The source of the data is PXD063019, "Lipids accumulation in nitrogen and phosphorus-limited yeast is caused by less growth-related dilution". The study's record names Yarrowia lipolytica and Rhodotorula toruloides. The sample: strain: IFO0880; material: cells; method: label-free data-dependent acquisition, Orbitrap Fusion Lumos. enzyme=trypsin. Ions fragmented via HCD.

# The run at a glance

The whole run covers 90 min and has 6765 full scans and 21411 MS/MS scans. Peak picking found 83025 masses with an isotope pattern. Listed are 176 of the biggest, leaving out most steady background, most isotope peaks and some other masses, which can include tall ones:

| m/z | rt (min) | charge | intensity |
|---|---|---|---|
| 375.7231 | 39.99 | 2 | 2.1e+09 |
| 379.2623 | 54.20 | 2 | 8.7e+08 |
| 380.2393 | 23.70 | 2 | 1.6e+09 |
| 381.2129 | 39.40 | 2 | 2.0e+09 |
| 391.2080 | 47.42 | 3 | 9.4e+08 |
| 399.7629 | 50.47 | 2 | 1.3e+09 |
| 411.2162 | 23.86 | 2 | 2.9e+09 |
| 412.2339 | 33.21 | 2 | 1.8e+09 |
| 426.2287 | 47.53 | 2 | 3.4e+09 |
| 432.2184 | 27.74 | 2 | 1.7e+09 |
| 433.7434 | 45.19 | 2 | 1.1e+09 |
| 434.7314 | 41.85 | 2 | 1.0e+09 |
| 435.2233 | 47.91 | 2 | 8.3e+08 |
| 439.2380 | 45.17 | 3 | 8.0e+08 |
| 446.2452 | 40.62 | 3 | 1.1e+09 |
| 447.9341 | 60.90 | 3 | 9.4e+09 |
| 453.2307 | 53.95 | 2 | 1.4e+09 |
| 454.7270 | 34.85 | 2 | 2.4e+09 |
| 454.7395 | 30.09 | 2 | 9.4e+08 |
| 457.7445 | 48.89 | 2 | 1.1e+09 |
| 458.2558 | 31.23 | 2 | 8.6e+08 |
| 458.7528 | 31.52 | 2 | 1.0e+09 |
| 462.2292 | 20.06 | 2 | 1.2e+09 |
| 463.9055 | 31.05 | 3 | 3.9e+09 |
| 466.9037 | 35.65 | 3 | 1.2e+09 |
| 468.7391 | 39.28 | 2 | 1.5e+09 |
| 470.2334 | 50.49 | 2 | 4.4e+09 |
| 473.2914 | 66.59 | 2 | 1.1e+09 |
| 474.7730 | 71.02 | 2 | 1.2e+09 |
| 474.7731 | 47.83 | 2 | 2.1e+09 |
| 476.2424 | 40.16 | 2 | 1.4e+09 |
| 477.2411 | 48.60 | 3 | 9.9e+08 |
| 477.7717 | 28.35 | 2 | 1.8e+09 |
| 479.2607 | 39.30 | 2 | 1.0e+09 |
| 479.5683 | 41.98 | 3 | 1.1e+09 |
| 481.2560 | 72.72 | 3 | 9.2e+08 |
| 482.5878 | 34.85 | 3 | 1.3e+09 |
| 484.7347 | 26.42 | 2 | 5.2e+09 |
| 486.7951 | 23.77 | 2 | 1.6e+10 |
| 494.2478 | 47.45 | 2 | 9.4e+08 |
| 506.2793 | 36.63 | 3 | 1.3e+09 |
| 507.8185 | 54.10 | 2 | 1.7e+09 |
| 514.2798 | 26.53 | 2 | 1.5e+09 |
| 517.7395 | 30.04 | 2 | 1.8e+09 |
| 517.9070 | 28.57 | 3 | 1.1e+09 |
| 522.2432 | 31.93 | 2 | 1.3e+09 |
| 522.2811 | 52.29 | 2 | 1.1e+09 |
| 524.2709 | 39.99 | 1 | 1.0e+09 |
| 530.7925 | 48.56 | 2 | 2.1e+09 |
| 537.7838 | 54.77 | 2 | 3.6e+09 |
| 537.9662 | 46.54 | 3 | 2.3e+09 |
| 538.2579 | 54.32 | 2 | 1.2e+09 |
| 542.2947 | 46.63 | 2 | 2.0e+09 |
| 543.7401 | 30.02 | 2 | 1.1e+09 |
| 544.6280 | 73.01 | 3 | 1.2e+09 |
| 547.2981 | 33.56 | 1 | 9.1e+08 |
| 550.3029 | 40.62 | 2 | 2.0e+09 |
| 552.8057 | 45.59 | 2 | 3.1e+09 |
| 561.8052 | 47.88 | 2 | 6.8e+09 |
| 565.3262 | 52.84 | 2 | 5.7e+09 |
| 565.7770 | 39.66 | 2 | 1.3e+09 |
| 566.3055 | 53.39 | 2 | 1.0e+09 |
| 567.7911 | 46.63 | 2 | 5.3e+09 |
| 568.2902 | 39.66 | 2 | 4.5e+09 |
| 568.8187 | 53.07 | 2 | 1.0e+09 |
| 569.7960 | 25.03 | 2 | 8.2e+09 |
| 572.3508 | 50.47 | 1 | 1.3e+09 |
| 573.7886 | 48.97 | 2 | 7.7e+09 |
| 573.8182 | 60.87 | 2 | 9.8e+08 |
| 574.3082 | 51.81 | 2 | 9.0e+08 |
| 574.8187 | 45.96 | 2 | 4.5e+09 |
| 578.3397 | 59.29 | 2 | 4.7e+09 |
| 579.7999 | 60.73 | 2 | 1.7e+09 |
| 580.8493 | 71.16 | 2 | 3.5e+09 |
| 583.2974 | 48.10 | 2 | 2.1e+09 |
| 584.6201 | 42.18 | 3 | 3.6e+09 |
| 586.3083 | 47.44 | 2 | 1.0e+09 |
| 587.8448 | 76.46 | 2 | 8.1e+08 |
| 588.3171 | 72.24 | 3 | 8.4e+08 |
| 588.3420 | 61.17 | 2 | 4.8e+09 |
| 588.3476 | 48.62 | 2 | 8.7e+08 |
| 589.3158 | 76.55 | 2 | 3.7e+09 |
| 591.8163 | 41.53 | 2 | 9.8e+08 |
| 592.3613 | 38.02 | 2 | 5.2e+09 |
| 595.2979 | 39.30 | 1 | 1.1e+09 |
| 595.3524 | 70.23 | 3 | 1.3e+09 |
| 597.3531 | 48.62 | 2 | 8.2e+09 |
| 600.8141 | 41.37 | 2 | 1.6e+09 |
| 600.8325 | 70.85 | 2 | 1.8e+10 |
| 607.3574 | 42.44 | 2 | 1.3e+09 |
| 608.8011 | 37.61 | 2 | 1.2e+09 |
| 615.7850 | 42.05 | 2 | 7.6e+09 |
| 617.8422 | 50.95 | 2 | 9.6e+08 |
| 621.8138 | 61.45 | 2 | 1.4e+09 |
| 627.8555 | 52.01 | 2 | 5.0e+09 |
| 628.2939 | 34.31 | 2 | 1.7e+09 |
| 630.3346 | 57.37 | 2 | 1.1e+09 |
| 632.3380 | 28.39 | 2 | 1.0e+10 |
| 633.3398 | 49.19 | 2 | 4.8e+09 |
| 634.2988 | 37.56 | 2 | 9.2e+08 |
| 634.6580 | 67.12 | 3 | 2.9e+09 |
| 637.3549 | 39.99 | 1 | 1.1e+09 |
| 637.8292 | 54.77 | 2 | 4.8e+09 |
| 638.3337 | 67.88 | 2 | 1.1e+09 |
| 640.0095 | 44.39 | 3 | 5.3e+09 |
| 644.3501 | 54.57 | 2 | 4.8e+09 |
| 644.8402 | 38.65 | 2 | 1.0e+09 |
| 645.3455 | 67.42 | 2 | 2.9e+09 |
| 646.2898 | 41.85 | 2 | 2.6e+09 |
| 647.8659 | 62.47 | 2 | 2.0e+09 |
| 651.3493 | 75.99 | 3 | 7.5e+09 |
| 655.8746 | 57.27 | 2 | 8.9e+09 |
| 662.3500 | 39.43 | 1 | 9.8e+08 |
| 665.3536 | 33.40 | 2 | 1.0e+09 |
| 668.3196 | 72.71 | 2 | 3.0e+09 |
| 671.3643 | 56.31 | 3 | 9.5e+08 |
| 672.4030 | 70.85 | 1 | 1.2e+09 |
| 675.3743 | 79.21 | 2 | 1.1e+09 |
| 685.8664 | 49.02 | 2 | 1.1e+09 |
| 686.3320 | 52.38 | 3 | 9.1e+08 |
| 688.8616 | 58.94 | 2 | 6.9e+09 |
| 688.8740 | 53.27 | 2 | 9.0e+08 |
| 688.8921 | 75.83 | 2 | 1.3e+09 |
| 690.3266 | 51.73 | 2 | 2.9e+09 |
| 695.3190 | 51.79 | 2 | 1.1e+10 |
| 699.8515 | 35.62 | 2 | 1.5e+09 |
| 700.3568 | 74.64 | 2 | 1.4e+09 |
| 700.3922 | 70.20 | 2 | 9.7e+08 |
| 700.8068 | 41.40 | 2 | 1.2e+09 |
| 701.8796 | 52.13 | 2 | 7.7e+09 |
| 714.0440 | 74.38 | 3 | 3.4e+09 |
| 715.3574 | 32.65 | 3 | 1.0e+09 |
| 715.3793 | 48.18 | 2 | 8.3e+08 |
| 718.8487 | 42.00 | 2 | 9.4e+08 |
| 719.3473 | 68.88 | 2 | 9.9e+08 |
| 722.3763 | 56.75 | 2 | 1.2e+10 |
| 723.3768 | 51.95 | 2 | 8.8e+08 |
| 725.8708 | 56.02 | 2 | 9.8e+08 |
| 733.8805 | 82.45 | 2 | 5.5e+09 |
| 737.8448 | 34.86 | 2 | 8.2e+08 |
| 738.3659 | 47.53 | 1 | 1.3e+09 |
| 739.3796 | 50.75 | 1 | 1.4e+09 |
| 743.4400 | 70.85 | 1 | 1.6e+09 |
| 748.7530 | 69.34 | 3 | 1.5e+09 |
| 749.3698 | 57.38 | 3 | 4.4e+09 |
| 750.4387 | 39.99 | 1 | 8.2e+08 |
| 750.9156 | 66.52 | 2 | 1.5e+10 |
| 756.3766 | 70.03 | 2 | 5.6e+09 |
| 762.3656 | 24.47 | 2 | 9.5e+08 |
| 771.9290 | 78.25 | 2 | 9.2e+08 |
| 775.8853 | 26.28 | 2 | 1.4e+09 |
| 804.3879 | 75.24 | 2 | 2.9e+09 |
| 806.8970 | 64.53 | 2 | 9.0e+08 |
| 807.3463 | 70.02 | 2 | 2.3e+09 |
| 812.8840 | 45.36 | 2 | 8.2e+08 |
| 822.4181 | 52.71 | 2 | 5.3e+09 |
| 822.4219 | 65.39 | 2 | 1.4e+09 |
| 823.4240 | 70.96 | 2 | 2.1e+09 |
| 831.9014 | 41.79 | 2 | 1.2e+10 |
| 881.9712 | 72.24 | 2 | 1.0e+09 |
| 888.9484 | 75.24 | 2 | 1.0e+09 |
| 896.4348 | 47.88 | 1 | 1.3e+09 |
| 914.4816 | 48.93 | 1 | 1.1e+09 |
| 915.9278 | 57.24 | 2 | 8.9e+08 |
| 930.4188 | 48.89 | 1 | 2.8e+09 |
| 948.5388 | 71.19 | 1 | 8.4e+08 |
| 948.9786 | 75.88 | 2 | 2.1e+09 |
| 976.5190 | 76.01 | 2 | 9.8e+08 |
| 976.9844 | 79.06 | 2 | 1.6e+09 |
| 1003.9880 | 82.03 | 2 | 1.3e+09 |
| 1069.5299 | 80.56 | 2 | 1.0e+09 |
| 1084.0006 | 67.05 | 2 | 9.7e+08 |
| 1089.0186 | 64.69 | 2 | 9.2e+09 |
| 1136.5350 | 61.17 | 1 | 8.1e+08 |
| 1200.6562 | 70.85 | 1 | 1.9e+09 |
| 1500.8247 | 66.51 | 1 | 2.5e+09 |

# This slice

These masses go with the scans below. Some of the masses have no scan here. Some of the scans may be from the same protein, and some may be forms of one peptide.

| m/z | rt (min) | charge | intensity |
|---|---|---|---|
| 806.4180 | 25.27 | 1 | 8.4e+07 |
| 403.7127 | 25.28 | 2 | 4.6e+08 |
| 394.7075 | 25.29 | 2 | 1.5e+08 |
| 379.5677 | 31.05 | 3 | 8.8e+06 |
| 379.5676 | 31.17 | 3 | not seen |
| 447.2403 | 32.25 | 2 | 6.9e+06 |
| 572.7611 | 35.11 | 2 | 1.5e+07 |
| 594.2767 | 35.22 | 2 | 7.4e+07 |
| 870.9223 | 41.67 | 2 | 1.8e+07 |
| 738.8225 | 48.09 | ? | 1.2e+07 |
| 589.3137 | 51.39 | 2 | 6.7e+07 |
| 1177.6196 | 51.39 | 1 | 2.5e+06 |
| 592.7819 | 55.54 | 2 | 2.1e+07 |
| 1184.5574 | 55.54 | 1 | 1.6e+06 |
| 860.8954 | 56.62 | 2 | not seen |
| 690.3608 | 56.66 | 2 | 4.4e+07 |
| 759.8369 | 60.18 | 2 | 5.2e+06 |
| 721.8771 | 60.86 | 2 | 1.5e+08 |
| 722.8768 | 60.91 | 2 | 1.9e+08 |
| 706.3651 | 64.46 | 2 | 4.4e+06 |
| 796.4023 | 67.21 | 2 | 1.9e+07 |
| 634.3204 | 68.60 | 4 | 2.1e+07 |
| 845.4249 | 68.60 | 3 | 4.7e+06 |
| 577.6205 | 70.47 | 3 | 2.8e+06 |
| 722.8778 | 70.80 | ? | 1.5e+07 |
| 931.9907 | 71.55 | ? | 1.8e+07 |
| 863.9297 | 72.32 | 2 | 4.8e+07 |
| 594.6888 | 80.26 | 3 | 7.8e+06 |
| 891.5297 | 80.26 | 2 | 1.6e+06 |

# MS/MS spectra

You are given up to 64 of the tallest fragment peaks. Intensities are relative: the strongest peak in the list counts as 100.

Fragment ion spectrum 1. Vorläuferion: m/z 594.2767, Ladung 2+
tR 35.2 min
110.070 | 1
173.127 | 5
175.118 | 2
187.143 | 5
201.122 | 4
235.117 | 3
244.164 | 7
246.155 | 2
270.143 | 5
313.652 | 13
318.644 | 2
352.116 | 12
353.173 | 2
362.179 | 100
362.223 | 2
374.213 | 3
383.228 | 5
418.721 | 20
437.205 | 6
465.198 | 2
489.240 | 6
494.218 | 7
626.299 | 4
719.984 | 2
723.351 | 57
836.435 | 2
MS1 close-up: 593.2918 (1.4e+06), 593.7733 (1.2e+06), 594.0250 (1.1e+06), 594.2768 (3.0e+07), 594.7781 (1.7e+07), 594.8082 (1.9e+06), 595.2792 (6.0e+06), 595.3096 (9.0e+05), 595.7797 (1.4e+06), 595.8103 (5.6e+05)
Peak identities: 362.179 (y6 2+); 723.351 (y6); 418.721 (y7 2+); 313.652 (y5 2+); 352.116 (b3); 494.218 (y8 2+); 437.205 (a4); 489.240 (y4); 173.127 (a2); 626.299 (y5); 201.122 (b2); 374.213 (y3); 235.117 (int PH); 353.173 (y6-H2O 2+); 246.155 (y2); 836.435 (y7); 175.118 (y1); 465.198 (b4); 110.070 (immonium H)
Top candidate: SLC(triox)IPHDQAR (0.90)
Source protein: proline--tRNA ligase (RHTO0S_13e01662g, A0A061BIG2)

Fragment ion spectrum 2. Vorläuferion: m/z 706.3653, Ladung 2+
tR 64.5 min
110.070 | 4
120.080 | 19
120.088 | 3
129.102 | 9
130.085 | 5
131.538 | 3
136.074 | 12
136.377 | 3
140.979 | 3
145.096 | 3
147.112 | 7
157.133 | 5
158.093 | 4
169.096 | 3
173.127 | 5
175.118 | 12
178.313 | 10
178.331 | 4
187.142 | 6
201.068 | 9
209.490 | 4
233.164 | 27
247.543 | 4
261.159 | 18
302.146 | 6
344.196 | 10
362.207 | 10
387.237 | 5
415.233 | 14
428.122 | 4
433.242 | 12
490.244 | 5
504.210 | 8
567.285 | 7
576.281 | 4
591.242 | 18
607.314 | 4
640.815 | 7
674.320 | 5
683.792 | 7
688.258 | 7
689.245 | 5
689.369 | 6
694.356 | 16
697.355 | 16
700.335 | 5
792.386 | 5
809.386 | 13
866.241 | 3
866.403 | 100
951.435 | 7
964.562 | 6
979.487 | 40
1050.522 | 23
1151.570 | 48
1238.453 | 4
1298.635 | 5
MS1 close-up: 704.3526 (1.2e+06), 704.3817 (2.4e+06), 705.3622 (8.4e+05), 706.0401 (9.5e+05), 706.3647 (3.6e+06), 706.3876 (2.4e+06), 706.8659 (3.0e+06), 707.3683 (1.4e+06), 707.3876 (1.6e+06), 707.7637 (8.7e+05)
Peak identities: 866.403 (y8); 1151.570 (y11); 979.487 (y9); 233.164 (a2); 1050.522 (y10); 120.080 (immonium F); 261.159 (b2); 694.356 (y6); 697.355 (p-H2O 2+); 415.233 (b4-H2O); 809.386 (y7); 175.118 (y1); 433.242 (b4); 344.196 (b3-H2O); 362.207 (b3); 567.285 (y11-H2O 2+); 640.815 (y12-H2O 2+); 490.244 (y9 2+); 1298.635 (y12); 607.314 (y5); 576.281 (y11 2+); 158.093 (y1-NH3)
Top candidate: IFTAIGDSTSMIR (0.99)
Source protein: RHTO0S25e01750g1_1 (RHTO0S_25e01750g, A0A061BMX3)

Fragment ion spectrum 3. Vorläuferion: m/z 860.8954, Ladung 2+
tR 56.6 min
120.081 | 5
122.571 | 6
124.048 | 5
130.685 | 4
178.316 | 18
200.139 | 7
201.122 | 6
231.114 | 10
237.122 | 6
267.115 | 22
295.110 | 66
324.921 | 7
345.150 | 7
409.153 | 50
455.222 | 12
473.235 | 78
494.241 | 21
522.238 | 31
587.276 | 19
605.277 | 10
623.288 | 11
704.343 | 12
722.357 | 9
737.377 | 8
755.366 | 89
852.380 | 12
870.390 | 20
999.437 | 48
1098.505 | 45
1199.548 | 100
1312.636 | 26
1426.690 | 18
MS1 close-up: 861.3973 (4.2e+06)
Peak identities: 1199.548 (y12); 755.366 (y8); 473.235 (y5); 295.110 (b2); 409.153 (b3); 999.437 (y10); 1098.505 (y11); 522.238 (b4); 1312.636 (y13); 267.115 (a2); 494.241 (a4); 870.390 (y9); 587.276 (y6); 1426.690 (y14); 455.222 (y5-H2O); 852.380 (p-NH3 2+); 704.343 (b6-H2O); 623.288 (b5); 605.277 (b5-H2O); 231.114 (b2-CH4SO); 722.357 (b6); 201.122 (int TV); 120.081 (immonium F)
Top candidate: M(ox)FNITVEDPANPGGDK (0.99)
Source protein: proline--tRNA ligase (RHTO0S_13e01662g, A0A061BIG2)

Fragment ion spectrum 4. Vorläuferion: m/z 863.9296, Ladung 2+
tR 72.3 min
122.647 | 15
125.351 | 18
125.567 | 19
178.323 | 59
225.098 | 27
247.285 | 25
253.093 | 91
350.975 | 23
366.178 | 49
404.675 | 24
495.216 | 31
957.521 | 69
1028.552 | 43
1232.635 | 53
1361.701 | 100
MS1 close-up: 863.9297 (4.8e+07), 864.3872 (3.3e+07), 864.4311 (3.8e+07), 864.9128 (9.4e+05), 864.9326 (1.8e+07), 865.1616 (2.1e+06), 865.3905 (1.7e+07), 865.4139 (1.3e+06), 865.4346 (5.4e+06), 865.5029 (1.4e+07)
Peak identities: 1361.701 (y12); 253.093 (b2); 957.521 (y8); 1232.635 (y11); 366.178 (b3); 1028.552 (y9); 495.216 (b4); 225.098 (a2)
Top candidate: DHIEGFAPEVAWVTR (0.90)
Source protein: proline--tRNA ligase (RHTO0S_13e01662g, A0A061BIG2)

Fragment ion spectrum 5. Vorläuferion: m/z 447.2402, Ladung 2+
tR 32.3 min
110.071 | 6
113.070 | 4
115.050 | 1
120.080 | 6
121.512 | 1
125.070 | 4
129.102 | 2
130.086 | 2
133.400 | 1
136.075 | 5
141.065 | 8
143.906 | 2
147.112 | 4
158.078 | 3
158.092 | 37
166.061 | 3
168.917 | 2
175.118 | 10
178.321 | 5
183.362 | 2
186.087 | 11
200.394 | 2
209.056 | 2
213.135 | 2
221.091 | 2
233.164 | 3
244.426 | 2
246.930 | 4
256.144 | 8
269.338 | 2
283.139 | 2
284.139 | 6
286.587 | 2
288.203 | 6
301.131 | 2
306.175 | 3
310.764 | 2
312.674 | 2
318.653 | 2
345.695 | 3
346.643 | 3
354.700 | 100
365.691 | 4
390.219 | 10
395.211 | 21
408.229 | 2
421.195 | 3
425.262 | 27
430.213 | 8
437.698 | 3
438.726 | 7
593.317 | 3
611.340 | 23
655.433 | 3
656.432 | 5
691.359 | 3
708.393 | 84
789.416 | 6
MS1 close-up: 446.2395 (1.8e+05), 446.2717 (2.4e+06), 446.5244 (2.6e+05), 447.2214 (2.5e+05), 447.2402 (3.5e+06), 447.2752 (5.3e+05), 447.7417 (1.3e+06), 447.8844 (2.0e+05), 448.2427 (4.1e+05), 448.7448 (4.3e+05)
Peak identities: 354.700 (y5 2+); 708.393 (y5); 158.092 (a2); 425.262 (y3); 611.340 (y4); 186.087 (b2); 175.118 (y1); 390.219 (y6 2+); 256.144 (int PW-CO); 438.726 (p-NH3 2+); 288.203 (y2); 110.071 (immonium H); 284.139 (int PW); 306.175 (y4 2+); 421.195 (int PWH); 283.139 (b3)
Top candidate: NAPWHIR (0.99)
Source protein: RHTO0S05e00496g1_1 (RHTO0S_05e00496g, A0A061ARJ6)

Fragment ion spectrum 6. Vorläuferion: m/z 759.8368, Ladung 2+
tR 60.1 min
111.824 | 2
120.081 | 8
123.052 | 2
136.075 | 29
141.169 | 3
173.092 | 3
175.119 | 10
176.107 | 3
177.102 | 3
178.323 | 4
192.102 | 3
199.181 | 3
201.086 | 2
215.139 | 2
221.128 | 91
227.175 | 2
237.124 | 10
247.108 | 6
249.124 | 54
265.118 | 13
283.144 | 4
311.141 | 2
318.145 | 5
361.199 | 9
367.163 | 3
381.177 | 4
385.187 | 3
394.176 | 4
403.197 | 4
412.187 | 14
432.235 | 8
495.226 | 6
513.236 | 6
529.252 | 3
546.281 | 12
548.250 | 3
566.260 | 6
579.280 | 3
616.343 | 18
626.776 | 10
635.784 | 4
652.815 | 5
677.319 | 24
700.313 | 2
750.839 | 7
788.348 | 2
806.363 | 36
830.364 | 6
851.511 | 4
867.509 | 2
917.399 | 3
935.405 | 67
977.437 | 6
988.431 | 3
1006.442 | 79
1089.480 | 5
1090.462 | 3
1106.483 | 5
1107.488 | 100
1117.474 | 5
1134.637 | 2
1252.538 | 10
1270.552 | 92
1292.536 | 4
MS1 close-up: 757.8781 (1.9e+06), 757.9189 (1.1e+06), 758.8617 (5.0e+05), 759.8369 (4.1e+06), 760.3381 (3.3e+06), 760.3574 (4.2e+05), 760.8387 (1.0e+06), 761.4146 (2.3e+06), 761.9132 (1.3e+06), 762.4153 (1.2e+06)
Peak identities: 1107.488 (y9); 1270.552 (y10); 221.128 (a2); 1006.442 (y8); 935.405 (y7); 249.124 (b2); 806.363 (y6); 136.075 (immonium Y); 677.319 (y5); 412.187 (b3); 265.118 (int YT); 546.281 (y4); 237.124 (int YT-CO); 175.119 (y1); 626.776 (y10-H2O 2+); 1252.538 (y10-H2O); 361.199 (y2); 432.235 (y3); 120.081 (immonium F); 750.839 (p-H2O 2+); 566.260 (b5-H2O); 495.226 (b4-H2O); 513.236 (b4); 247.108 (int YT-H2O); 1089.480 (y9-H2O); 283.144 (int FY-CO); 635.784 (y10 2+); 394.176 (b3-H2O); 173.092 (int TA); 1090.462 (y9-NH3); 917.399 (y7-H2O); 529.252 (y4-NH3); 988.431 (y8-H2O); 700.313 (y11-H2O 2+); 201.086 (int AE); 311.141 (int FY); 788.348 (y6-H2O)
Top candidate: TFYTAEEMNAWR (0.99)
Source protein: RHTO0S05e00496g1_1 (RHTO0S_05e00496g, A0A061ARJ6)

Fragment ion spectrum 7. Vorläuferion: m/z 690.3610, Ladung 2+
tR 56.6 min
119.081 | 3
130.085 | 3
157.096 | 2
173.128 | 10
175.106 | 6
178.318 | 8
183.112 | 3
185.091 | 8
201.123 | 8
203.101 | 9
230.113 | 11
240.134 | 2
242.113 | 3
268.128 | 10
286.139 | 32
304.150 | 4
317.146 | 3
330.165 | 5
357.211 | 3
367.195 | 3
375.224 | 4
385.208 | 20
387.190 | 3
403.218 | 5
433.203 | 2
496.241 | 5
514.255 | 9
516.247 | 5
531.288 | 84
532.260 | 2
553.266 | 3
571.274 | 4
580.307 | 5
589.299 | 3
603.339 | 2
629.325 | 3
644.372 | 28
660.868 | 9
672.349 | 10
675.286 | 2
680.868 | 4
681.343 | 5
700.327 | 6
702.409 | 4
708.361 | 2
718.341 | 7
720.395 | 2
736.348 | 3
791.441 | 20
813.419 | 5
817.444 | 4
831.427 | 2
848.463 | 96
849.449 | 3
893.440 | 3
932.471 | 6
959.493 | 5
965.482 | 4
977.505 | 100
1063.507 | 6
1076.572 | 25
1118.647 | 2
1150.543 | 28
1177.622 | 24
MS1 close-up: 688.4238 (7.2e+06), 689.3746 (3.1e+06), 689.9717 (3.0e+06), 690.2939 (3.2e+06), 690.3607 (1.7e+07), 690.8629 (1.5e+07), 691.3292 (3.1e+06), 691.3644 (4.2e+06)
Peak identities: 977.505 (y9); 848.463 (y8); 531.288 (y5); 286.139 (b3-H2O); 644.372 (y6); 1076.572 (y10); 1177.622 (y11); 385.208 (b4-H2O); 791.441 (y7); 173.128 (int TV-CO); 514.255 (b5-H2O); 203.101 (b2); 201.123 (int TV); 185.091 (b2-H2O); 718.341 (b7-H2O); 175.106 (a2); 403.218 (b4); 959.493 (y9-H2O); 330.165 (int TVE); 580.307 (y11-H2O 2+); 304.150 (b3); 375.224 (a4); 571.274 (b6-H2O); 183.112 (int TV-H2O); 736.348 (b7); 532.260 (b5); 831.427 (b8-H2O)
Top candidate: TTTVEGFIPTTGR (0.99)
Source protein: proline--tRNA ligase (RHTO0S_13e01662g, A0A061BIG2)

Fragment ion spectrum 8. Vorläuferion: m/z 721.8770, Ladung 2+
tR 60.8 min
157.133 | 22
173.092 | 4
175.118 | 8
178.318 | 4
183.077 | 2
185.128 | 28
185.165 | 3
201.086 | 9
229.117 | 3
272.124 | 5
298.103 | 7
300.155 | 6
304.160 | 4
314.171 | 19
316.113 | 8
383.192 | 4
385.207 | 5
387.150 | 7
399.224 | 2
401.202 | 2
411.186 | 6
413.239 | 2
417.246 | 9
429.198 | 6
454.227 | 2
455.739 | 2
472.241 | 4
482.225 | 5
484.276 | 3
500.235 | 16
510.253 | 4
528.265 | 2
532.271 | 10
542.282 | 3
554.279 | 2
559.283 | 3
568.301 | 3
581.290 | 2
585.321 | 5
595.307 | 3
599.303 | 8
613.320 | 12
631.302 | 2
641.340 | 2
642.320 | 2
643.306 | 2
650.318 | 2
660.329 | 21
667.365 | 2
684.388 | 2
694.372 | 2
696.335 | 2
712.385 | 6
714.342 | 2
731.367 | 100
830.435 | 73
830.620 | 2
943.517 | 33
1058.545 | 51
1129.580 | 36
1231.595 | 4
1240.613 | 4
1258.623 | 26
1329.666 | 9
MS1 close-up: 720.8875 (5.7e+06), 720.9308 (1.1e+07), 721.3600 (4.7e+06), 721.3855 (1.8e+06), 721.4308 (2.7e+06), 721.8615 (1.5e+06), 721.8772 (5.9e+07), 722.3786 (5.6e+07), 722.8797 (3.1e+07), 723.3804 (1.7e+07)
Peak identities: 731.367 (y6); 830.435 (y7); 1058.545 (y9); 1129.580 (y10); 943.517 (y8); 185.128 (b2); 1258.623 (y11); 157.133 (a2); 660.329 (y5); 314.171 (b3); 500.235 (b5); 613.320 (b6); 532.271 (y4); 417.246 (y3); 201.086 (int AE); 1329.666 (y12); 175.118 (y1); 316.113 (int EAD); 298.103 (int EAD-H2O); 387.150 (int AEAD); 300.155 (int ADL); 712.385 (b7); 429.198 (int EADL); 385.207 (b4); 272.124 (int AEA); 482.225 (b5-H2O); 585.321 (a6); 1240.613 (y11-H2O); 304.160 (y2); 472.241 (a5); 173.092 (int AE-CO); 595.307 (b6-H2O); 229.117 (int DL); 183.077 (int AE-H2O); 643.306 (y5-NH3); 399.224 (int ADLV); 694.372 (b7-H2O); 684.388 (a7); 714.342 (y6-NH3); 642.320 (y5-H2O)
Top candidate: LAEADLVAQDLER (0.99)
Source protein: Protein CASP (FGENESH: predicted gene_3.369, A0A0K3CBP1)

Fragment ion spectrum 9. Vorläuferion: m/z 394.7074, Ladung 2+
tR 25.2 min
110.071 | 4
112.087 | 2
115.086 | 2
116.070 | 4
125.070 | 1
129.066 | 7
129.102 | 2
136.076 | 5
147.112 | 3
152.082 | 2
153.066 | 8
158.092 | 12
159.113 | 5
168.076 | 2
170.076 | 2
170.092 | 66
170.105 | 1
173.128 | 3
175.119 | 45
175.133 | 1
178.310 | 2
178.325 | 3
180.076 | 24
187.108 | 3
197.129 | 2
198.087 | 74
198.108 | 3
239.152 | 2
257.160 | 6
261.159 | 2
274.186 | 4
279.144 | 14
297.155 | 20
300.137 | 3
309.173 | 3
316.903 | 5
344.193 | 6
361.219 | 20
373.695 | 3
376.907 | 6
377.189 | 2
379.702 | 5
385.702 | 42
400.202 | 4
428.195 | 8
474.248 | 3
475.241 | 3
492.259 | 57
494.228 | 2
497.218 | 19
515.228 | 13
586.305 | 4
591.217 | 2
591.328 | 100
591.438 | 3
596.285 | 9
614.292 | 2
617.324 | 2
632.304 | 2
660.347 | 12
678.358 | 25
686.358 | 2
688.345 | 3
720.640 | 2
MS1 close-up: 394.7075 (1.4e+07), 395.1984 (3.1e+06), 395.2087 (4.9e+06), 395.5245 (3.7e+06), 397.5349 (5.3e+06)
Peak identities: 591.328 (y5); 198.087 (b2); 170.092 (a2); 492.259 (y4); 175.119 (y1); 385.702 (p-H2O 2+); 180.076 (b2-H2O); 297.155 (b3); 361.219 (y3); 497.218 (b5-H2O); 279.144 (b3-H2O); 515.228 (b5); 158.092 (y1-NH3); 660.347 (y6); 596.285 (b6-H2O); 428.195 (b4); 344.193 (y3-NH3); 257.160 (y2-NH3); 159.113 (int SV-CO); 586.305 (a6); 400.202 (a4); 274.186 (y2); 300.137 (int S(-h2o)VM); 187.108 (int SV); 474.248 (y4-H2O); 112.087 (immonium R-NH3); 614.292 (b6)
Top candidate: QS(-h2o)VMSVR (0.80)
Source protein: proline--tRNA ligase (RHTO0S_13e01662g, A0A061BIG2), if the peptide is right

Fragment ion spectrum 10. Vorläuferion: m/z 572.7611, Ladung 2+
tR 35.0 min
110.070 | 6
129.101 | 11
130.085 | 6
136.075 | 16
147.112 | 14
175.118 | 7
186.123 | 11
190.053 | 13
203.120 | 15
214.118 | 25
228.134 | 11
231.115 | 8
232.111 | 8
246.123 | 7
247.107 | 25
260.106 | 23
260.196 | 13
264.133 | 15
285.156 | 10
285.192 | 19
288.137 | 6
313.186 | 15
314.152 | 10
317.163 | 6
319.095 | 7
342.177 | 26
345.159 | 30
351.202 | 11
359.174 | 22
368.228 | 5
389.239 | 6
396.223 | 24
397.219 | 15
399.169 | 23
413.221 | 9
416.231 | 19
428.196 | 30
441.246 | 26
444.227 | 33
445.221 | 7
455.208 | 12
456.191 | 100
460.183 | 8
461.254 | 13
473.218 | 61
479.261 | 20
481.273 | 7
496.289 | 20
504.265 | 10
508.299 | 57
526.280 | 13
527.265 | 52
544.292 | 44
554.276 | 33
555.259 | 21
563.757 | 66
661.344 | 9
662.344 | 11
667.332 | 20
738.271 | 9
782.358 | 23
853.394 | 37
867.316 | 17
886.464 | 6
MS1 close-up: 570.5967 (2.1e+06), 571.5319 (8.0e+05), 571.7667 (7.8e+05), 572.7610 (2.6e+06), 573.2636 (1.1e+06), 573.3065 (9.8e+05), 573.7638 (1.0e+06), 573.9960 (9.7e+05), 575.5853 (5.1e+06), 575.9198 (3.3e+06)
Peak identities: 563.757 (p-H2O 2+); 853.394 (y7); 345.159 (b3-H2O); 782.358 (y6); 667.332 (y5); 867.316 (b7-H2O); 136.075 (immonium Y); 264.133 (a2); 147.112 (y1); 260.196 (y2); 129.101 (y1-H2O); 504.265 (y4); 738.271 (b6-H2O); 460.183 (b4-H2O); 130.085 (y1-NH3); 389.239 (y3)
Top candidate: QYADYDEIK (0.99)
Source protein: Protein CASP (FGENESH: predicted gene_3.369, A0A0K3CBP1)

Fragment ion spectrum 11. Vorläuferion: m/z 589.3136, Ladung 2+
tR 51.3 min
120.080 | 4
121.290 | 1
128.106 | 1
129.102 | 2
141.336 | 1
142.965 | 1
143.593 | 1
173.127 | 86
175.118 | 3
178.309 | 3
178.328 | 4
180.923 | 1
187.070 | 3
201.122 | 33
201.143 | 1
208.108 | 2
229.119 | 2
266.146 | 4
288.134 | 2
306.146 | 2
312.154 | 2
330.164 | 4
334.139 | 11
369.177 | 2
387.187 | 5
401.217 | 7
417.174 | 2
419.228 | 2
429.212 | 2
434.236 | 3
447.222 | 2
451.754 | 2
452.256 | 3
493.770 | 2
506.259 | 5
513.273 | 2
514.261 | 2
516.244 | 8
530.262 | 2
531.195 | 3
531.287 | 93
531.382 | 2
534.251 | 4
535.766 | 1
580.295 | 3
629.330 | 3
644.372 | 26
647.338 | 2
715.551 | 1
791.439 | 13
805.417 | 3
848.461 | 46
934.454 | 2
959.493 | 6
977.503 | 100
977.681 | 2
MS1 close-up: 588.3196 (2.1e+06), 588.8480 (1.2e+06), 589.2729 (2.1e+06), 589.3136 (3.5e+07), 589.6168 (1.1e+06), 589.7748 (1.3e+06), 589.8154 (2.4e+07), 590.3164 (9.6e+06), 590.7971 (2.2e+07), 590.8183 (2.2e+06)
Relative to scan 7, the neutral mass is about 202.09 Da lighter. Shared peaks include that scan's y5, y6, y7, y8 and y9. Moved by the same mass: scan 7's b4 to 201.122 (b2 here), b5 to 330.164 (b3 here), b7 to 534.251 (b5 here).
Peak identities: 977.503 (y9); 531.287 (y5); 173.127 (a2); 848.461 (y8); 201.122 (b2); 644.372 (y6); 791.439 (y7); 334.139 (int EGF); 516.244 (b5-H2O); 959.493 (y9-H2O); 506.259 (a5); 387.187 (b4); 266.146 (y5 2+); 330.164 (b3); 120.080 (immonium F); 534.251 (b5); 629.330 (b6-H2O); 434.236 (y4); 187.070 (int EG); 175.118 (y1); 514.261 (y5-NH3); 647.338 (b6); 513.273 (y5-H2O); 369.177 (b4-H2O); 447.222 (int EGFI); 229.119 (int VE); 312.154 (b3-H2O)
Top candidate: TVEGFIPTTGR (0.99)
Source protein: proline--tRNA ligase (RHTO0S_13e01662g, A0A061BIG2)

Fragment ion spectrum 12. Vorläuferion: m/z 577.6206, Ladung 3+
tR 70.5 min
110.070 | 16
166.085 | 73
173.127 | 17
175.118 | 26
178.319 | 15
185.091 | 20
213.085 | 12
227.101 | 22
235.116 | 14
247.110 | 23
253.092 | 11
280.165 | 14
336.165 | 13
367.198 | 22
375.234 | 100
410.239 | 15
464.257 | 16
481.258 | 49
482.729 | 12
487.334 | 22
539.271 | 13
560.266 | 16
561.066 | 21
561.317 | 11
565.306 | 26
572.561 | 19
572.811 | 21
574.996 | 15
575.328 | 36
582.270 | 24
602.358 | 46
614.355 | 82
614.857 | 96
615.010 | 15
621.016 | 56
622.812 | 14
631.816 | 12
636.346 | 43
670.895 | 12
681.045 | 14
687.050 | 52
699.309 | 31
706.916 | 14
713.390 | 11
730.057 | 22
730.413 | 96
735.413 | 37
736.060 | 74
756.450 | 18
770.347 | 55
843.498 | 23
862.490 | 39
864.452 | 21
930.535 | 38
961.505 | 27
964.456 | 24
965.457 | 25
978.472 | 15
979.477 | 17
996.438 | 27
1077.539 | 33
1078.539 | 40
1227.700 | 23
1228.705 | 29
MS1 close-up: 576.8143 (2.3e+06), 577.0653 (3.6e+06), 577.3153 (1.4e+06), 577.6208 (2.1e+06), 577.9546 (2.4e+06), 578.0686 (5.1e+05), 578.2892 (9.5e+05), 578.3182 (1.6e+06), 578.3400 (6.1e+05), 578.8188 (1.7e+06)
Peak identities: 375.234 (y3); 770.347 (b7); 481.258 (y8 2+); 636.346 (y5); 735.413 (y6); 699.309 (b6); 961.505 (y8); 996.438 (b9); 175.118 (y1); 565.306 (y4); 864.452 (y7); 110.070 (immonium H); 253.092 (b2)
Top candidate: DHIEGFAPEVAW(kyn)VTR (0.90)
Source protein: proline--tRNA ligase (RHTO0S_13e01662g, A0A061BIG2)

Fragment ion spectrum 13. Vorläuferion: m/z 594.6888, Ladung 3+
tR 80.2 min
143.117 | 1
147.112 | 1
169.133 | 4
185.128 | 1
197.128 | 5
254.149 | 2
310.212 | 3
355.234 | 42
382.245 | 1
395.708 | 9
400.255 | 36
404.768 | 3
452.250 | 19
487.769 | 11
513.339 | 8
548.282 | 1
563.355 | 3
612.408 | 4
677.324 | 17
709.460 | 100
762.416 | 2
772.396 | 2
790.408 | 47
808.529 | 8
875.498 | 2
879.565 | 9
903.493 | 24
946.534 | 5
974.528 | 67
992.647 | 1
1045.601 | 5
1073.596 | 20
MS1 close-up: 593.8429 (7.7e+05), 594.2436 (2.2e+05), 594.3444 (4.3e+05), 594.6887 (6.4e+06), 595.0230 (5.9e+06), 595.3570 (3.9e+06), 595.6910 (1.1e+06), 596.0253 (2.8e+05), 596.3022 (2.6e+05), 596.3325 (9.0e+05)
Peak identities: 709.460 (y7); 974.528 (b8); 790.408 (b6); 355.234 (y7 2+); 400.255 (y4); 903.493 (b7); 1073.596 (b9); 452.250 (b7 2+); 677.324 (b5); 487.769 (b8 2+); 879.565 (y9); 395.708 (b6 2+); 808.529 (y8); 513.339 (y5); 946.534 (a8); 1045.601 (a9); 197.128 (int VP); 612.408 (y6); 169.133 (int VP-CO); 563.355 (int PVIPGV); 310.212 (int PVI); 404.768 (y8 2+); 254.149 (int PGV); 772.396 (b6-H2O); 875.498 (a7); 762.416 (a6); 992.647 (y10); 548.282 (b4); 147.112 (y1); 382.245 (y4-H2O); 185.128 (int LA)
Top candidate: RVYEELLAVPVIPGVK (0.99)
Source protein: proline--tRNA ligase (RHTO0S_13e01662g, A0A061BIG2)

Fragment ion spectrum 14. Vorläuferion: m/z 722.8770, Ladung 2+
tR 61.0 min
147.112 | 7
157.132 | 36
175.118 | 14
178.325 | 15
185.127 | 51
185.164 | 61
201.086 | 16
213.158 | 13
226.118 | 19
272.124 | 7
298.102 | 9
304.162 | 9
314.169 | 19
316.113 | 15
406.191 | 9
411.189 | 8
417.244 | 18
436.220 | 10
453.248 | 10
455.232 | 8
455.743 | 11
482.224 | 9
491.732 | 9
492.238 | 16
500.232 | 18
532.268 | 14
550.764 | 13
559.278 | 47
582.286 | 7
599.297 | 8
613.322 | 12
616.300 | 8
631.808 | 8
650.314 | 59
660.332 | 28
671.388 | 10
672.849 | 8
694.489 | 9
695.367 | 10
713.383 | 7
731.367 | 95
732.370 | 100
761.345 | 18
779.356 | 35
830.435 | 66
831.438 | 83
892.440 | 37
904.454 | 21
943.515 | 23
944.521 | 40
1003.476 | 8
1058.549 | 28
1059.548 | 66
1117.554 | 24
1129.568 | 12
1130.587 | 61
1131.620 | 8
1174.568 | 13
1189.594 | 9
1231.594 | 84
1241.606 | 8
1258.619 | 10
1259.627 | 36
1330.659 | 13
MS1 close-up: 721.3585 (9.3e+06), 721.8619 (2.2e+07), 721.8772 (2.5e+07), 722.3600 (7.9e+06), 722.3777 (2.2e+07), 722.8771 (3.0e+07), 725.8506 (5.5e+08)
Peak identities: 732.370 (y6 isotope); 731.367 (y6); 831.438 (y7 isotope); 1059.548 (y9 isotope); 830.435 (y7); 185.127 (b2); 944.521 (y8 isotope); 157.132 (a2); 1259.627 (y11 isotope); 1058.549 (y9); 660.332 (y5); 943.515 (y8); 314.169 (b3); 500.232 (b5); 417.244 (y3); 316.113 (int EAD); 532.268 (y4); 175.118 (y1); 1129.568 (y10); 613.322 (b6); 1258.619 (y11); 304.162 (y2); 298.102 (int EAD-H2O); 482.224 (b5-H2O); 1241.606 (y11-NH3); 272.124 (int AEA)
Top candidate: LAEADLVAQDLER at M+2 (0.99)
Source protein: Protein CASP (FGENESH: predicted gene_3.369, A0A0K3CBP1)

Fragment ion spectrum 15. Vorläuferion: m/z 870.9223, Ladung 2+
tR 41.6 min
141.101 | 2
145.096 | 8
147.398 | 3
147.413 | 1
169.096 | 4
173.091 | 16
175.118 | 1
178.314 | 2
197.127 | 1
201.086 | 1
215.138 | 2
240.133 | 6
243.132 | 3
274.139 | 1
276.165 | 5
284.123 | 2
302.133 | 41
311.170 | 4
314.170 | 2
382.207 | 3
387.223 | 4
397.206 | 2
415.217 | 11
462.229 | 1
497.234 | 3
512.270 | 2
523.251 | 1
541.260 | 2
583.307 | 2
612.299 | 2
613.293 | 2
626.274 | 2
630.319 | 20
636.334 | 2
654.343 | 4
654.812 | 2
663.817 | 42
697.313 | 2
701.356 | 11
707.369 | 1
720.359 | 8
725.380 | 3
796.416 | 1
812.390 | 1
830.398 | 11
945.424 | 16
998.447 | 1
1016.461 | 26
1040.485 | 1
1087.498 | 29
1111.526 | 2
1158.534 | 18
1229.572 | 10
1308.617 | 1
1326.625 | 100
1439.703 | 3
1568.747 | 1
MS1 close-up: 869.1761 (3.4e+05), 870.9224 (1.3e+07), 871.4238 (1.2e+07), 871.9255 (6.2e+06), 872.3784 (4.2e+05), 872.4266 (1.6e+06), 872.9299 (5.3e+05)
Peak identities: 1326.625 (y14); 663.817 (y14 2+); 302.133 (b3); 1087.498 (y11); 1016.461 (y10); 630.319 (y6); 1158.534 (y12); 173.091 (b2); 945.424 (y9); 701.356 (y7); 830.398 (y8); 415.217 (b4); 1229.572 (y13); 145.096 (a2); 720.359 (y15 2+); 240.133 (int PAA); 276.165 (y2); 311.170 (int PAAA); 387.223 (a4); 654.343 (b7); 169.096 (int PA); 497.234 (int PAAAAD); 725.380 (b8); 1439.703 (y15); 382.207 (int PAAAA); 243.132 (int EL); 636.334 (b7-H2O); 397.206 (b4-H2O); 583.307 (b6); 1111.526 (b12); 215.138 (int EL-CO); 141.101 (int PA-CO); 314.170 (int AEL); 512.270 (b5); 284.123 (b3-H2O); 654.812 (y14-H2O 2+); 613.293 (y6-NH3); 1568.747 (y16); 274.139 (a3); 462.229 (y4); 707.369 (b8-H2O); 175.118 (y1); 812.390 (y8-H2O); 796.416 (b9); 1308.617 (y14-H2O); 201.086 (int AE); 1040.485 (b11); 998.447 (y10-H2O)
Top candidate: TAELPAAAADEAPAGETR (0.99)
Source protein: DNA mismatch repair protein MSH2 (FGENESH: predicted gene_10.56, A0A0K3CK95)

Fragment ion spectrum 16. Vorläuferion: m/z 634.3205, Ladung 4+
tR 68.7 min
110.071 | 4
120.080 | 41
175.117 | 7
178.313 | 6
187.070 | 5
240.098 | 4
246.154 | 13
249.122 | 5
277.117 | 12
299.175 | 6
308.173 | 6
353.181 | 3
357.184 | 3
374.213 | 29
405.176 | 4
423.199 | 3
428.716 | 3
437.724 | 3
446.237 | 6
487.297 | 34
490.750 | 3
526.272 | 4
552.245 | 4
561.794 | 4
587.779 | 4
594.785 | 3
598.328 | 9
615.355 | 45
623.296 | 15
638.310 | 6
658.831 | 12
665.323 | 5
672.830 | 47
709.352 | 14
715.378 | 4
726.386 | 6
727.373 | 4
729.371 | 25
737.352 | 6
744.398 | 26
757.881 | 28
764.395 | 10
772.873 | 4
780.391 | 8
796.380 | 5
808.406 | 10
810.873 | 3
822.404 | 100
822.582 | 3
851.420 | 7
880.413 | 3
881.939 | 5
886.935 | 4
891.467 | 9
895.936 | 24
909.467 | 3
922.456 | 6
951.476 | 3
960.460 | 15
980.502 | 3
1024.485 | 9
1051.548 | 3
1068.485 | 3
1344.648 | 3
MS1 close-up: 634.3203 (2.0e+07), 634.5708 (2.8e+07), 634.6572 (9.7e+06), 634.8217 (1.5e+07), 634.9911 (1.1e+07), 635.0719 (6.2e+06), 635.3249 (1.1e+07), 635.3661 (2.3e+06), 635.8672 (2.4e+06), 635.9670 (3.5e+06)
Peak identities: 822.404 (b16 2+); 672.830 (b13 2+); 615.355 (y5); 120.080 (immonium F); 487.297 (y4); 374.213 (y3); 757.881 (b15 2+); 744.398 (y6); 729.371 (b14 2+); 895.936 (b17 2+); 623.296 (b12 2+); 960.460 (b18 2+); 246.154 (y2); 277.117 (int EF); 764.395 (b7); 598.328 (y5-NH3); 1024.485 (b19 2+); 891.467 (y7); 175.117 (y1); 851.420 (b8); 308.173 (b3); 922.456 (b9); 726.386 (y6-H2O); 446.237 (y7 2+); 665.323 (b6); 187.070 (int EG); 249.122 (int EF-CO); 552.245 (b5); 886.935 (b17-H2O 2+); 110.071 (immonium H); 405.176 (int FEQ); 727.373 (y6-NH3); 423.199 (b4); 357.184 (y3-NH3); 594.785 (b11 2+); 1344.648 (b13); 437.724 (y7-NH3 2+)
Top candidate: VAHDELVSAHEGVLGEFEQLQAR (0.99)
Source protein: Protein CASP (FGENESH: predicted gene_3.369, A0A0K3CBP1)
Probable co-eluting peptide: SELSHELIAAAAAYEAQK/3 at m/z 634.66, with 638.310 (y5); 709.352 (y6); 780.391 (y7); 796.380 (b7); 909.467 (b8); 980.502 (b9)

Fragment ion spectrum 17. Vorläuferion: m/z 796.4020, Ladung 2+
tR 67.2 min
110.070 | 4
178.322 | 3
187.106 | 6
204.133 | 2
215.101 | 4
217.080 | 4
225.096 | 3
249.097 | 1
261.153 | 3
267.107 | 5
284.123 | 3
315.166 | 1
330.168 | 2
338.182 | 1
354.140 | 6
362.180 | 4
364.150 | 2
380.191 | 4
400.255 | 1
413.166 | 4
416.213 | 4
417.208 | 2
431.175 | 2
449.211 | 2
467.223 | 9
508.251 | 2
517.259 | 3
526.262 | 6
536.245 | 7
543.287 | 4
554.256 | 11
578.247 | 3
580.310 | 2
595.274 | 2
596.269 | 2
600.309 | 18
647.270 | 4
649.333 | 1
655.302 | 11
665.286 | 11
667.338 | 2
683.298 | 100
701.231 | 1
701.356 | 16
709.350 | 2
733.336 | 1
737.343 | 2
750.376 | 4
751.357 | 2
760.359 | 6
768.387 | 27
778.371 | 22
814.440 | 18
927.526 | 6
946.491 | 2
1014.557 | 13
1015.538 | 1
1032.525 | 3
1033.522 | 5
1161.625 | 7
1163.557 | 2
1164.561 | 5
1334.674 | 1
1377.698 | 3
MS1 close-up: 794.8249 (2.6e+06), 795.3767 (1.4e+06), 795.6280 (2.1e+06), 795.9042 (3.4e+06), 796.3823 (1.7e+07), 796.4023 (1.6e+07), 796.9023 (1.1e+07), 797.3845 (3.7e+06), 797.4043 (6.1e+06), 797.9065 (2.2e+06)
Peak identities: 778.371 (b7); 814.440 (y9); 600.309 (y7); 701.356 (y8); 1014.557 (y11); 665.286 (b6); 1161.625 (y12); 927.526 (y10); 187.106 (a2); 526.262 (y6-NH3); 760.359 (b7-H2O); 215.101 (b2); 647.270 (b6-H2O); 413.166 (b4-H2O); 543.287 (y6); 261.153 (y3); 578.247 (b5); 284.123 (b3-H2O); 1377.698 (y14); 364.150 (int SEF); 431.175 (b4); 204.133 (y2); 315.166 (y4-NH3)
Top candidate: DVSEFSIITGPNAGGK (0.99)
Source protein: DNA mismatch repair protein MSH2 (FGENESH: predicted gene_10.56, A0A0K3CK95)

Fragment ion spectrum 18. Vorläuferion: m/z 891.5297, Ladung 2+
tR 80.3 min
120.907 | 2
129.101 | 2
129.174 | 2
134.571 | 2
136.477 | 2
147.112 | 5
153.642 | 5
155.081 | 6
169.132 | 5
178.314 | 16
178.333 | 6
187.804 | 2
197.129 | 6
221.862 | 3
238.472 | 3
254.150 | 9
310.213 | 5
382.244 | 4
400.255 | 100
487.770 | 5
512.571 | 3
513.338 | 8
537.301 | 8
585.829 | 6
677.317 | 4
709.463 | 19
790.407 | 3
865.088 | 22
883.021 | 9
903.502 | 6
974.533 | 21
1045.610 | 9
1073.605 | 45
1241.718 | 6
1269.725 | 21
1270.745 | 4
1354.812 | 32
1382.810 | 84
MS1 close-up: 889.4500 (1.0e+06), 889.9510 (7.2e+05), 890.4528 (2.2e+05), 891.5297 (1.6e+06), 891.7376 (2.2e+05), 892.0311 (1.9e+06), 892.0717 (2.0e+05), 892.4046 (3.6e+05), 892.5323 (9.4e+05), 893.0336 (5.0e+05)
Same neutral mass as scan 13, at another charge and at about the same time. Recurring here: that scan's b7, b8, b8 2+, b9, y1, y4, y5 and y7.
Peak identities: 400.255 (y4); 1382.810 (b12); 1073.605 (b9); 1354.812 (a12); 1269.725 (b11); 974.533 (b8); 709.463 (y7); 883.021 (p-NH3 2+); 254.150 (int PGV); 1045.610 (a9); 513.338 (y5); 537.301 (b9 2+); 155.081 (int PG); 903.502 (b7); 1241.718 (a11); 585.829 (b10 2+); 197.129 (int VP); 169.132 (int VP-CO); 487.770 (b8 2+); 147.112 (y1); 310.213 (int PVI); 677.317 (b5); 382.244 (y4-H2O); 790.407 (b6); 129.101 (y1-H2O)
Top candidate: RVYEELLAVPVIPGVK (0.99)
Source protein: proline--tRNA ligase (RHTO0S_13e01662g, A0A061BIG2)

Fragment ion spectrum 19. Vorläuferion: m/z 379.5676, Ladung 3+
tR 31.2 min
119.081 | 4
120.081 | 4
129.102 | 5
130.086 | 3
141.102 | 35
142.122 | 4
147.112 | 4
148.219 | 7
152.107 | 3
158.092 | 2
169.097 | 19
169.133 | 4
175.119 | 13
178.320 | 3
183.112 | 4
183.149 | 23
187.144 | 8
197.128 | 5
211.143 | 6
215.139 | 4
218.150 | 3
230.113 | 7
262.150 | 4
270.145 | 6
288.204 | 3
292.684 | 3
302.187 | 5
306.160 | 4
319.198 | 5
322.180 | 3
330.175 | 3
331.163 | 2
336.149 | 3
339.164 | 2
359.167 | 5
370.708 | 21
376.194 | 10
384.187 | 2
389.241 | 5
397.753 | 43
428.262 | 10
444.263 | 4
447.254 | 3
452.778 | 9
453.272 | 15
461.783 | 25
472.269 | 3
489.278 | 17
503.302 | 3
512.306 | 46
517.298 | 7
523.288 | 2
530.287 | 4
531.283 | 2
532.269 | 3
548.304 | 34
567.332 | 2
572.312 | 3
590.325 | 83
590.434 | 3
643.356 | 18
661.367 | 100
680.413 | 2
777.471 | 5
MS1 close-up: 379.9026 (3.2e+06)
Peak identities: 512.306 (y9 2+); 397.753 (y7 2+); 461.783 (y8 2+); 453.272 (y8-NH3 2+); 175.119 (y1); 428.262 (y4); 187.144 (a2); 197.128 (b2-H2O); 777.471 (y7-NH3); 389.241 (y7-NH3 2+); 215.139 (b2); 503.302 (y9-H2O 2+); 292.684 (y5 2+); 567.332 (y5-NH3); 158.092 (y1-NH3)
Top candidate: LTQPLRPVGR (0.99)
Source protein: BY PROTMAP: gi|472585162|gb|EMS22728.1| microfibrillar-associated protein 1 [Rhodosporidium toruloides NP11] gi|647400072|emb|CDR45177.1| RHTO0S10e06150g1_1 [Rhodosporidium toruloides] (FGENESH: predicted gene_6.148, A0A0K3CFS8)

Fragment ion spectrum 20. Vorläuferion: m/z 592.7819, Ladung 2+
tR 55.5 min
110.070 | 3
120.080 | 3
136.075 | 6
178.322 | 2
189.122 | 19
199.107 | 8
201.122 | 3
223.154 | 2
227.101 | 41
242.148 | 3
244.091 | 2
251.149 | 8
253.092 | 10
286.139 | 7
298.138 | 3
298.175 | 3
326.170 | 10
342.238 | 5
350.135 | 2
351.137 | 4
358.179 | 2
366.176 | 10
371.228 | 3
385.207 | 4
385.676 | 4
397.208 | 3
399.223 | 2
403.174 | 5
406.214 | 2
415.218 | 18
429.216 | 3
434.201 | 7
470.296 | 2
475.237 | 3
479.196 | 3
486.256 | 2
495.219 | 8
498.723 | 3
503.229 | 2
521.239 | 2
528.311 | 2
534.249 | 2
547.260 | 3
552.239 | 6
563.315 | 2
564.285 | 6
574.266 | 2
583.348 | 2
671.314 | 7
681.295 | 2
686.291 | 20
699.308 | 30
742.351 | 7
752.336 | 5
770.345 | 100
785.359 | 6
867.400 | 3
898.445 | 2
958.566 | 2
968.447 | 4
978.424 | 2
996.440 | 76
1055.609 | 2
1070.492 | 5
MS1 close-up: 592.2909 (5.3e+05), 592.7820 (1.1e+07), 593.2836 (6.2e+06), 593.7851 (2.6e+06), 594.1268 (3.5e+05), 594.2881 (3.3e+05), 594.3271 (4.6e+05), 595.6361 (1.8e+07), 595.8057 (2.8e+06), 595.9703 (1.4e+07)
Compared with scan 4, the neutral mass is about 542.30 Da lighter. Recurring here: scan 4's b2, b3 and b4. Shifted by that mass: that scan's y8 to 415.218 (y4 here), y9 to 486.256 (y5 here).
Peak identities: 770.345 (b7); 996.440 (b9); 227.101 (int PE); 699.308 (b6); 189.122 (y2); 415.218 (y4); 326.170 (int PEV); 253.092 (b2); 366.176 (b3); 199.107 (int PE-CO); 495.219 (b4); 251.149 (int HI); 671.314 (a6); 742.351 (a7); 434.201 (b8 2+); 552.239 (b5); 752.336 (b7-H2O); 968.447 (a9); 385.676 (b7 2+); 110.070 (immonium H); 298.138 (int APE); 397.208 (y4-H2O); 120.080 (immonium F); 498.723 (b9 2+); 867.400 (b8); 223.154 (int HI-CO); 681.295 (b6-H2O); 486.256 (y5); 978.424 (b9-H2O)
Top candidate: DHIEGFAPEVA (0.99)
Source protein: proline--tRNA ligase (RHTO0S_13e01662g, A0A061BIG2)

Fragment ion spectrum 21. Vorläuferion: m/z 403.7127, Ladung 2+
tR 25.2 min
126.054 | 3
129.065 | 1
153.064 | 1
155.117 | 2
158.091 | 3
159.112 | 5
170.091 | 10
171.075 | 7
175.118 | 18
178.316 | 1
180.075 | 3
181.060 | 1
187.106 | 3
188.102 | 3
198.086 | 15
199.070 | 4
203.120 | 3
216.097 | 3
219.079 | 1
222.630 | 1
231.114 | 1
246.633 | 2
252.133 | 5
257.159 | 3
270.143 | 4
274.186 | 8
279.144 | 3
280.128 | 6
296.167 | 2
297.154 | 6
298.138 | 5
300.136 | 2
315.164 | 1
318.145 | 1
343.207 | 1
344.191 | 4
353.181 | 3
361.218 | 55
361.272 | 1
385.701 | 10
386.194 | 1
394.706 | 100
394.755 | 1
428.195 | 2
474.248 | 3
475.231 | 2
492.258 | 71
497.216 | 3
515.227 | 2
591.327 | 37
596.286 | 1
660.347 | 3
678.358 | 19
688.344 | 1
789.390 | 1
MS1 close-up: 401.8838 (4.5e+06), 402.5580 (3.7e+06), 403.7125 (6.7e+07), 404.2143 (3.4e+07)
Peak identities: 394.706 (p-H2O 2+); 492.258 (y4); 361.218 (y3); 591.327 (y5); 678.358 (y6); 175.118 (y1); 198.086 (b2-H2O); 274.186 (y2); 297.154 (b3-H2O); 298.138 (b3-NH3); 159.112 (int SV-CO); 199.070 (b2-NH3); 344.191 (y3-NH3); 188.102 (a2); 203.120 (int VM-CO); 158.091 (y1-NH3); 257.159 (y2-NH3); 216.097 (b2); 187.106 (int SV); 660.347 (y6-H2O); 474.248 (y4-H2O); 475.231 (y4-NH3); 246.633 (y4 2+); 296.167 (y5 2+); 300.136 (int SVM-H2O); 515.227 (b5-H2O); 428.195 (b4-H2O); 315.164 (b3); 343.207 (y3-H2O); 318.145 (int SVM); 231.114 (int VM); 219.079 (int MS)
Top candidate: QSVMSVR (0.99)
Source protein: proline--tRNA ligase (RHTO0S_13e01662g, A0A061BIG2)

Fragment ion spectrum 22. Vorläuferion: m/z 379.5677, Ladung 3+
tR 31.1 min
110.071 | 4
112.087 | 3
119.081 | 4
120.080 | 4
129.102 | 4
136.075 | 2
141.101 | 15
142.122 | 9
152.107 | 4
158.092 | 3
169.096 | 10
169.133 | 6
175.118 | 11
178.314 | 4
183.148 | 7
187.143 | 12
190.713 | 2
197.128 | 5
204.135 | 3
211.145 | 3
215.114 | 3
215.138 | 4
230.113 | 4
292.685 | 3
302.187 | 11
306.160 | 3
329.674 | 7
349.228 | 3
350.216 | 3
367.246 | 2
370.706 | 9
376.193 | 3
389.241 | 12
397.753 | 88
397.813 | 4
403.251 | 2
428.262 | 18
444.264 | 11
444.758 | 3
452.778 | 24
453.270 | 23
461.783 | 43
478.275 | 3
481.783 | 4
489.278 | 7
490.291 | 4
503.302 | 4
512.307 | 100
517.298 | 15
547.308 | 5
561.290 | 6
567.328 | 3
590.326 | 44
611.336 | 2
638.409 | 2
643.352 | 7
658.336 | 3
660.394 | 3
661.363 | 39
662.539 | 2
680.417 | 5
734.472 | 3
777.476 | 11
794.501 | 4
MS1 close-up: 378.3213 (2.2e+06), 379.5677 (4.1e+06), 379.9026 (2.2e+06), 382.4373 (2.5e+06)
Same precursor as scan 19 and at about the same time. Recurring here: scan 19's b2, y1, y4, y5 2+, y7 2+, y8 2+ and y9 2+.
Peak identities: 512.307 (y9 2+); 397.753 (y7 2+); 461.783 (y8 2+); 453.270 (y8-NH3 2+); 428.262 (y4); 389.241 (y7-NH3 2+); 187.143 (a2); 777.476 (y7-NH3); 175.118 (y1); 183.148 (int PL-CO); 680.417 (y6-NH3); 197.128 (b2-H2O); 215.138 (b2); 503.302 (y9-H2O 2+); 230.113 (int TQ); 794.501 (y7); 112.087 (immonium R-NH3); 211.145 (int PL); 349.228 (y6 2+); 292.685 (y5 2+); 158.092 (y1-NH3); 215.114 (y2-NH3); 367.246 (int PLR)
Top candidate: LTQPLRPVGR (0.99)
Source protein: BY PROTMAP: gi|472585162|gb|EMS22728.1| microfibrillar-associated protein 1 [Rhodosporidium toruloides NP11] gi|647400072|emb|CDR45177.1| RHTO0S10e06150g1_1 [Rhodosporidium toruloides] (FGENESH: predicted gene_6.148, A0A0K3CFS8)

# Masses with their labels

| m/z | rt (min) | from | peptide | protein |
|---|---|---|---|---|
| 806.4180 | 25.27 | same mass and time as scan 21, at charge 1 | QSVMSVR | proline--tRNA ligase (A0A061BIG2) |
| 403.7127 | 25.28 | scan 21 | QSVMSVR | proline--tRNA ligase (A0A061BIG2) |
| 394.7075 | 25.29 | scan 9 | QS(-h2o)VMSVR (uncertain) | proline--tRNA ligase (A0A061BIG2), if the peptide is right |
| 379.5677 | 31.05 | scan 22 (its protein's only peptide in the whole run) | LTQPLRPVGR | BY PROTMAP: gi|472585162|gb|EMS22728.1| microfibrillar-associated protein 1 [Rhodosporidium toruloides NP11] gi|647400072|emb|CDR45177.1| RHTO0S10e06150g1_1 [Rhodosporidium toruloides] (A0A0K3CFS8) (rests on one peptide) |
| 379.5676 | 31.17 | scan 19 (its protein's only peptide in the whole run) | LTQPLRPVGR | BY PROTMAP: gi|472585162|gb|EMS22728.1| microfibrillar-associated protein 1 [Rhodosporidium toruloides NP11] gi|647400072|emb|CDR45177.1| RHTO0S10e06150g1_1 [Rhodosporidium toruloides] (A0A0K3CFS8) (rests on one peptide) |
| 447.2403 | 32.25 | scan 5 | NAPWHIR | RHTO0S05e00496g1_1 (A0A061ARJ6) |
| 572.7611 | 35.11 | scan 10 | QYADYDEIK | Protein CASP (A0A0K3CBP1) |
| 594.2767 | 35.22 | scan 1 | SLC(triox)IPHDQAR | proline--tRNA ligase (A0A061BIG2) |
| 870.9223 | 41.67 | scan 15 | TAELPAAAADEAPAGETR | DNA mismatch repair protein MSH2 (A0A0K3CK95) |
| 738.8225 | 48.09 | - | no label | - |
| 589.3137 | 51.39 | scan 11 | TVEGFIPTTGR | proline--tRNA ligase (A0A061BIG2) |
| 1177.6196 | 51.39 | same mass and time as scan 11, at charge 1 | TVEGFIPTTGR | proline--tRNA ligase (A0A061BIG2) |
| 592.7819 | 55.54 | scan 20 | DHIEGFAPEVA | proline--tRNA ligase (A0A061BIG2) |
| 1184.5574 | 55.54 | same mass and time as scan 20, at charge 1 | DHIEGFAPEVA | proline--tRNA ligase (A0A061BIG2) |
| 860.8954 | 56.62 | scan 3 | M(ox)FNITVEDPANPGGDK | proline--tRNA ligase (A0A061BIG2) |
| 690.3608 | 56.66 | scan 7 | TTTVEGFIPTTGR | proline--tRNA ligase (A0A061BIG2) |
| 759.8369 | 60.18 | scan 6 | TFYTAEEMNAWR | RHTO0S05e00496g1_1 (A0A061ARJ6) |
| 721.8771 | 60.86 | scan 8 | LAEADLVAQDLER | Protein CASP (A0A0K3CBP1) |
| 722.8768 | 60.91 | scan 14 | LAEADLVAQDLER at M+2 | Protein CASP (A0A0K3CBP1) |
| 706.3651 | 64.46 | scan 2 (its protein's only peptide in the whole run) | IFTAIGDSTSMIR | RHTO0S25e01750g1_1 (A0A061BMX3) (rests on one peptide) |
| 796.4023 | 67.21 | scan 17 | DVSEFSIITGPNAGGK | DNA mismatch repair protein MSH2 (A0A0K3CK95) |
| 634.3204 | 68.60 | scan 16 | VAHDELVSAHEGVLGEFEQLQAR | Protein CASP (A0A0K3CBP1) |
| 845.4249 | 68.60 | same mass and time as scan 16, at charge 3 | VAHDELVSAHEGVLGEFEQLQAR | Protein CASP (A0A0K3CBP1) |
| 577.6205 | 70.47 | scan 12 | DHIEGFAPEVAW(kyn)VTR | proline--tRNA ligase (A0A061BIG2) |
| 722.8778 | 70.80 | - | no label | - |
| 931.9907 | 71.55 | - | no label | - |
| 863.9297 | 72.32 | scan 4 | DHIEGFAPEVAWVTR | proline--tRNA ligase (A0A061BIG2) |
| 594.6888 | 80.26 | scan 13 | RVYEELLAVPVIPGVK | proline--tRNA ligase (A0A061BIG2) |
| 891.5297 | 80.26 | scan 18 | RVYEELLAVPVIPGVK | proline--tRNA ligase (A0A061BIG2) |

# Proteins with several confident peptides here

- Scans 1, 3, 4, 7, 11, 12, 13, 18, 20 and 21: 8 peptides of proline--tRNA ligase (RHTO0S_13e01662g, A0A061BIG2). These scans cover residues 286-300, 389-404, 416-428, 445-460, 572-578 and 676-685 of its 711 residues. Scan 9 may belong here too.
- Scans 5 and 6: 2 peptides of RHTO0S05e00496g1_1 (RHTO0S_05e00496g, A0A061ARJ6). These scans cover residues 583-594 and 599-605 of its 613 residues.
- Scans 8, 10, 14 and 16: 3 peptides of Protein CASP (FGENESH: predicted gene_3.369, A0A0K3CBP1). These scans cover residues 242-254, 348-356 and 425-447 of its 684 residues.
- Scans 15 and 17: 2 peptides of DNA mismatch repair protein MSH2 (FGENESH: predicted gene_10.56, A0A0K3CK95). These scans cover residues 695-710 and 936-953 of its 986 residues.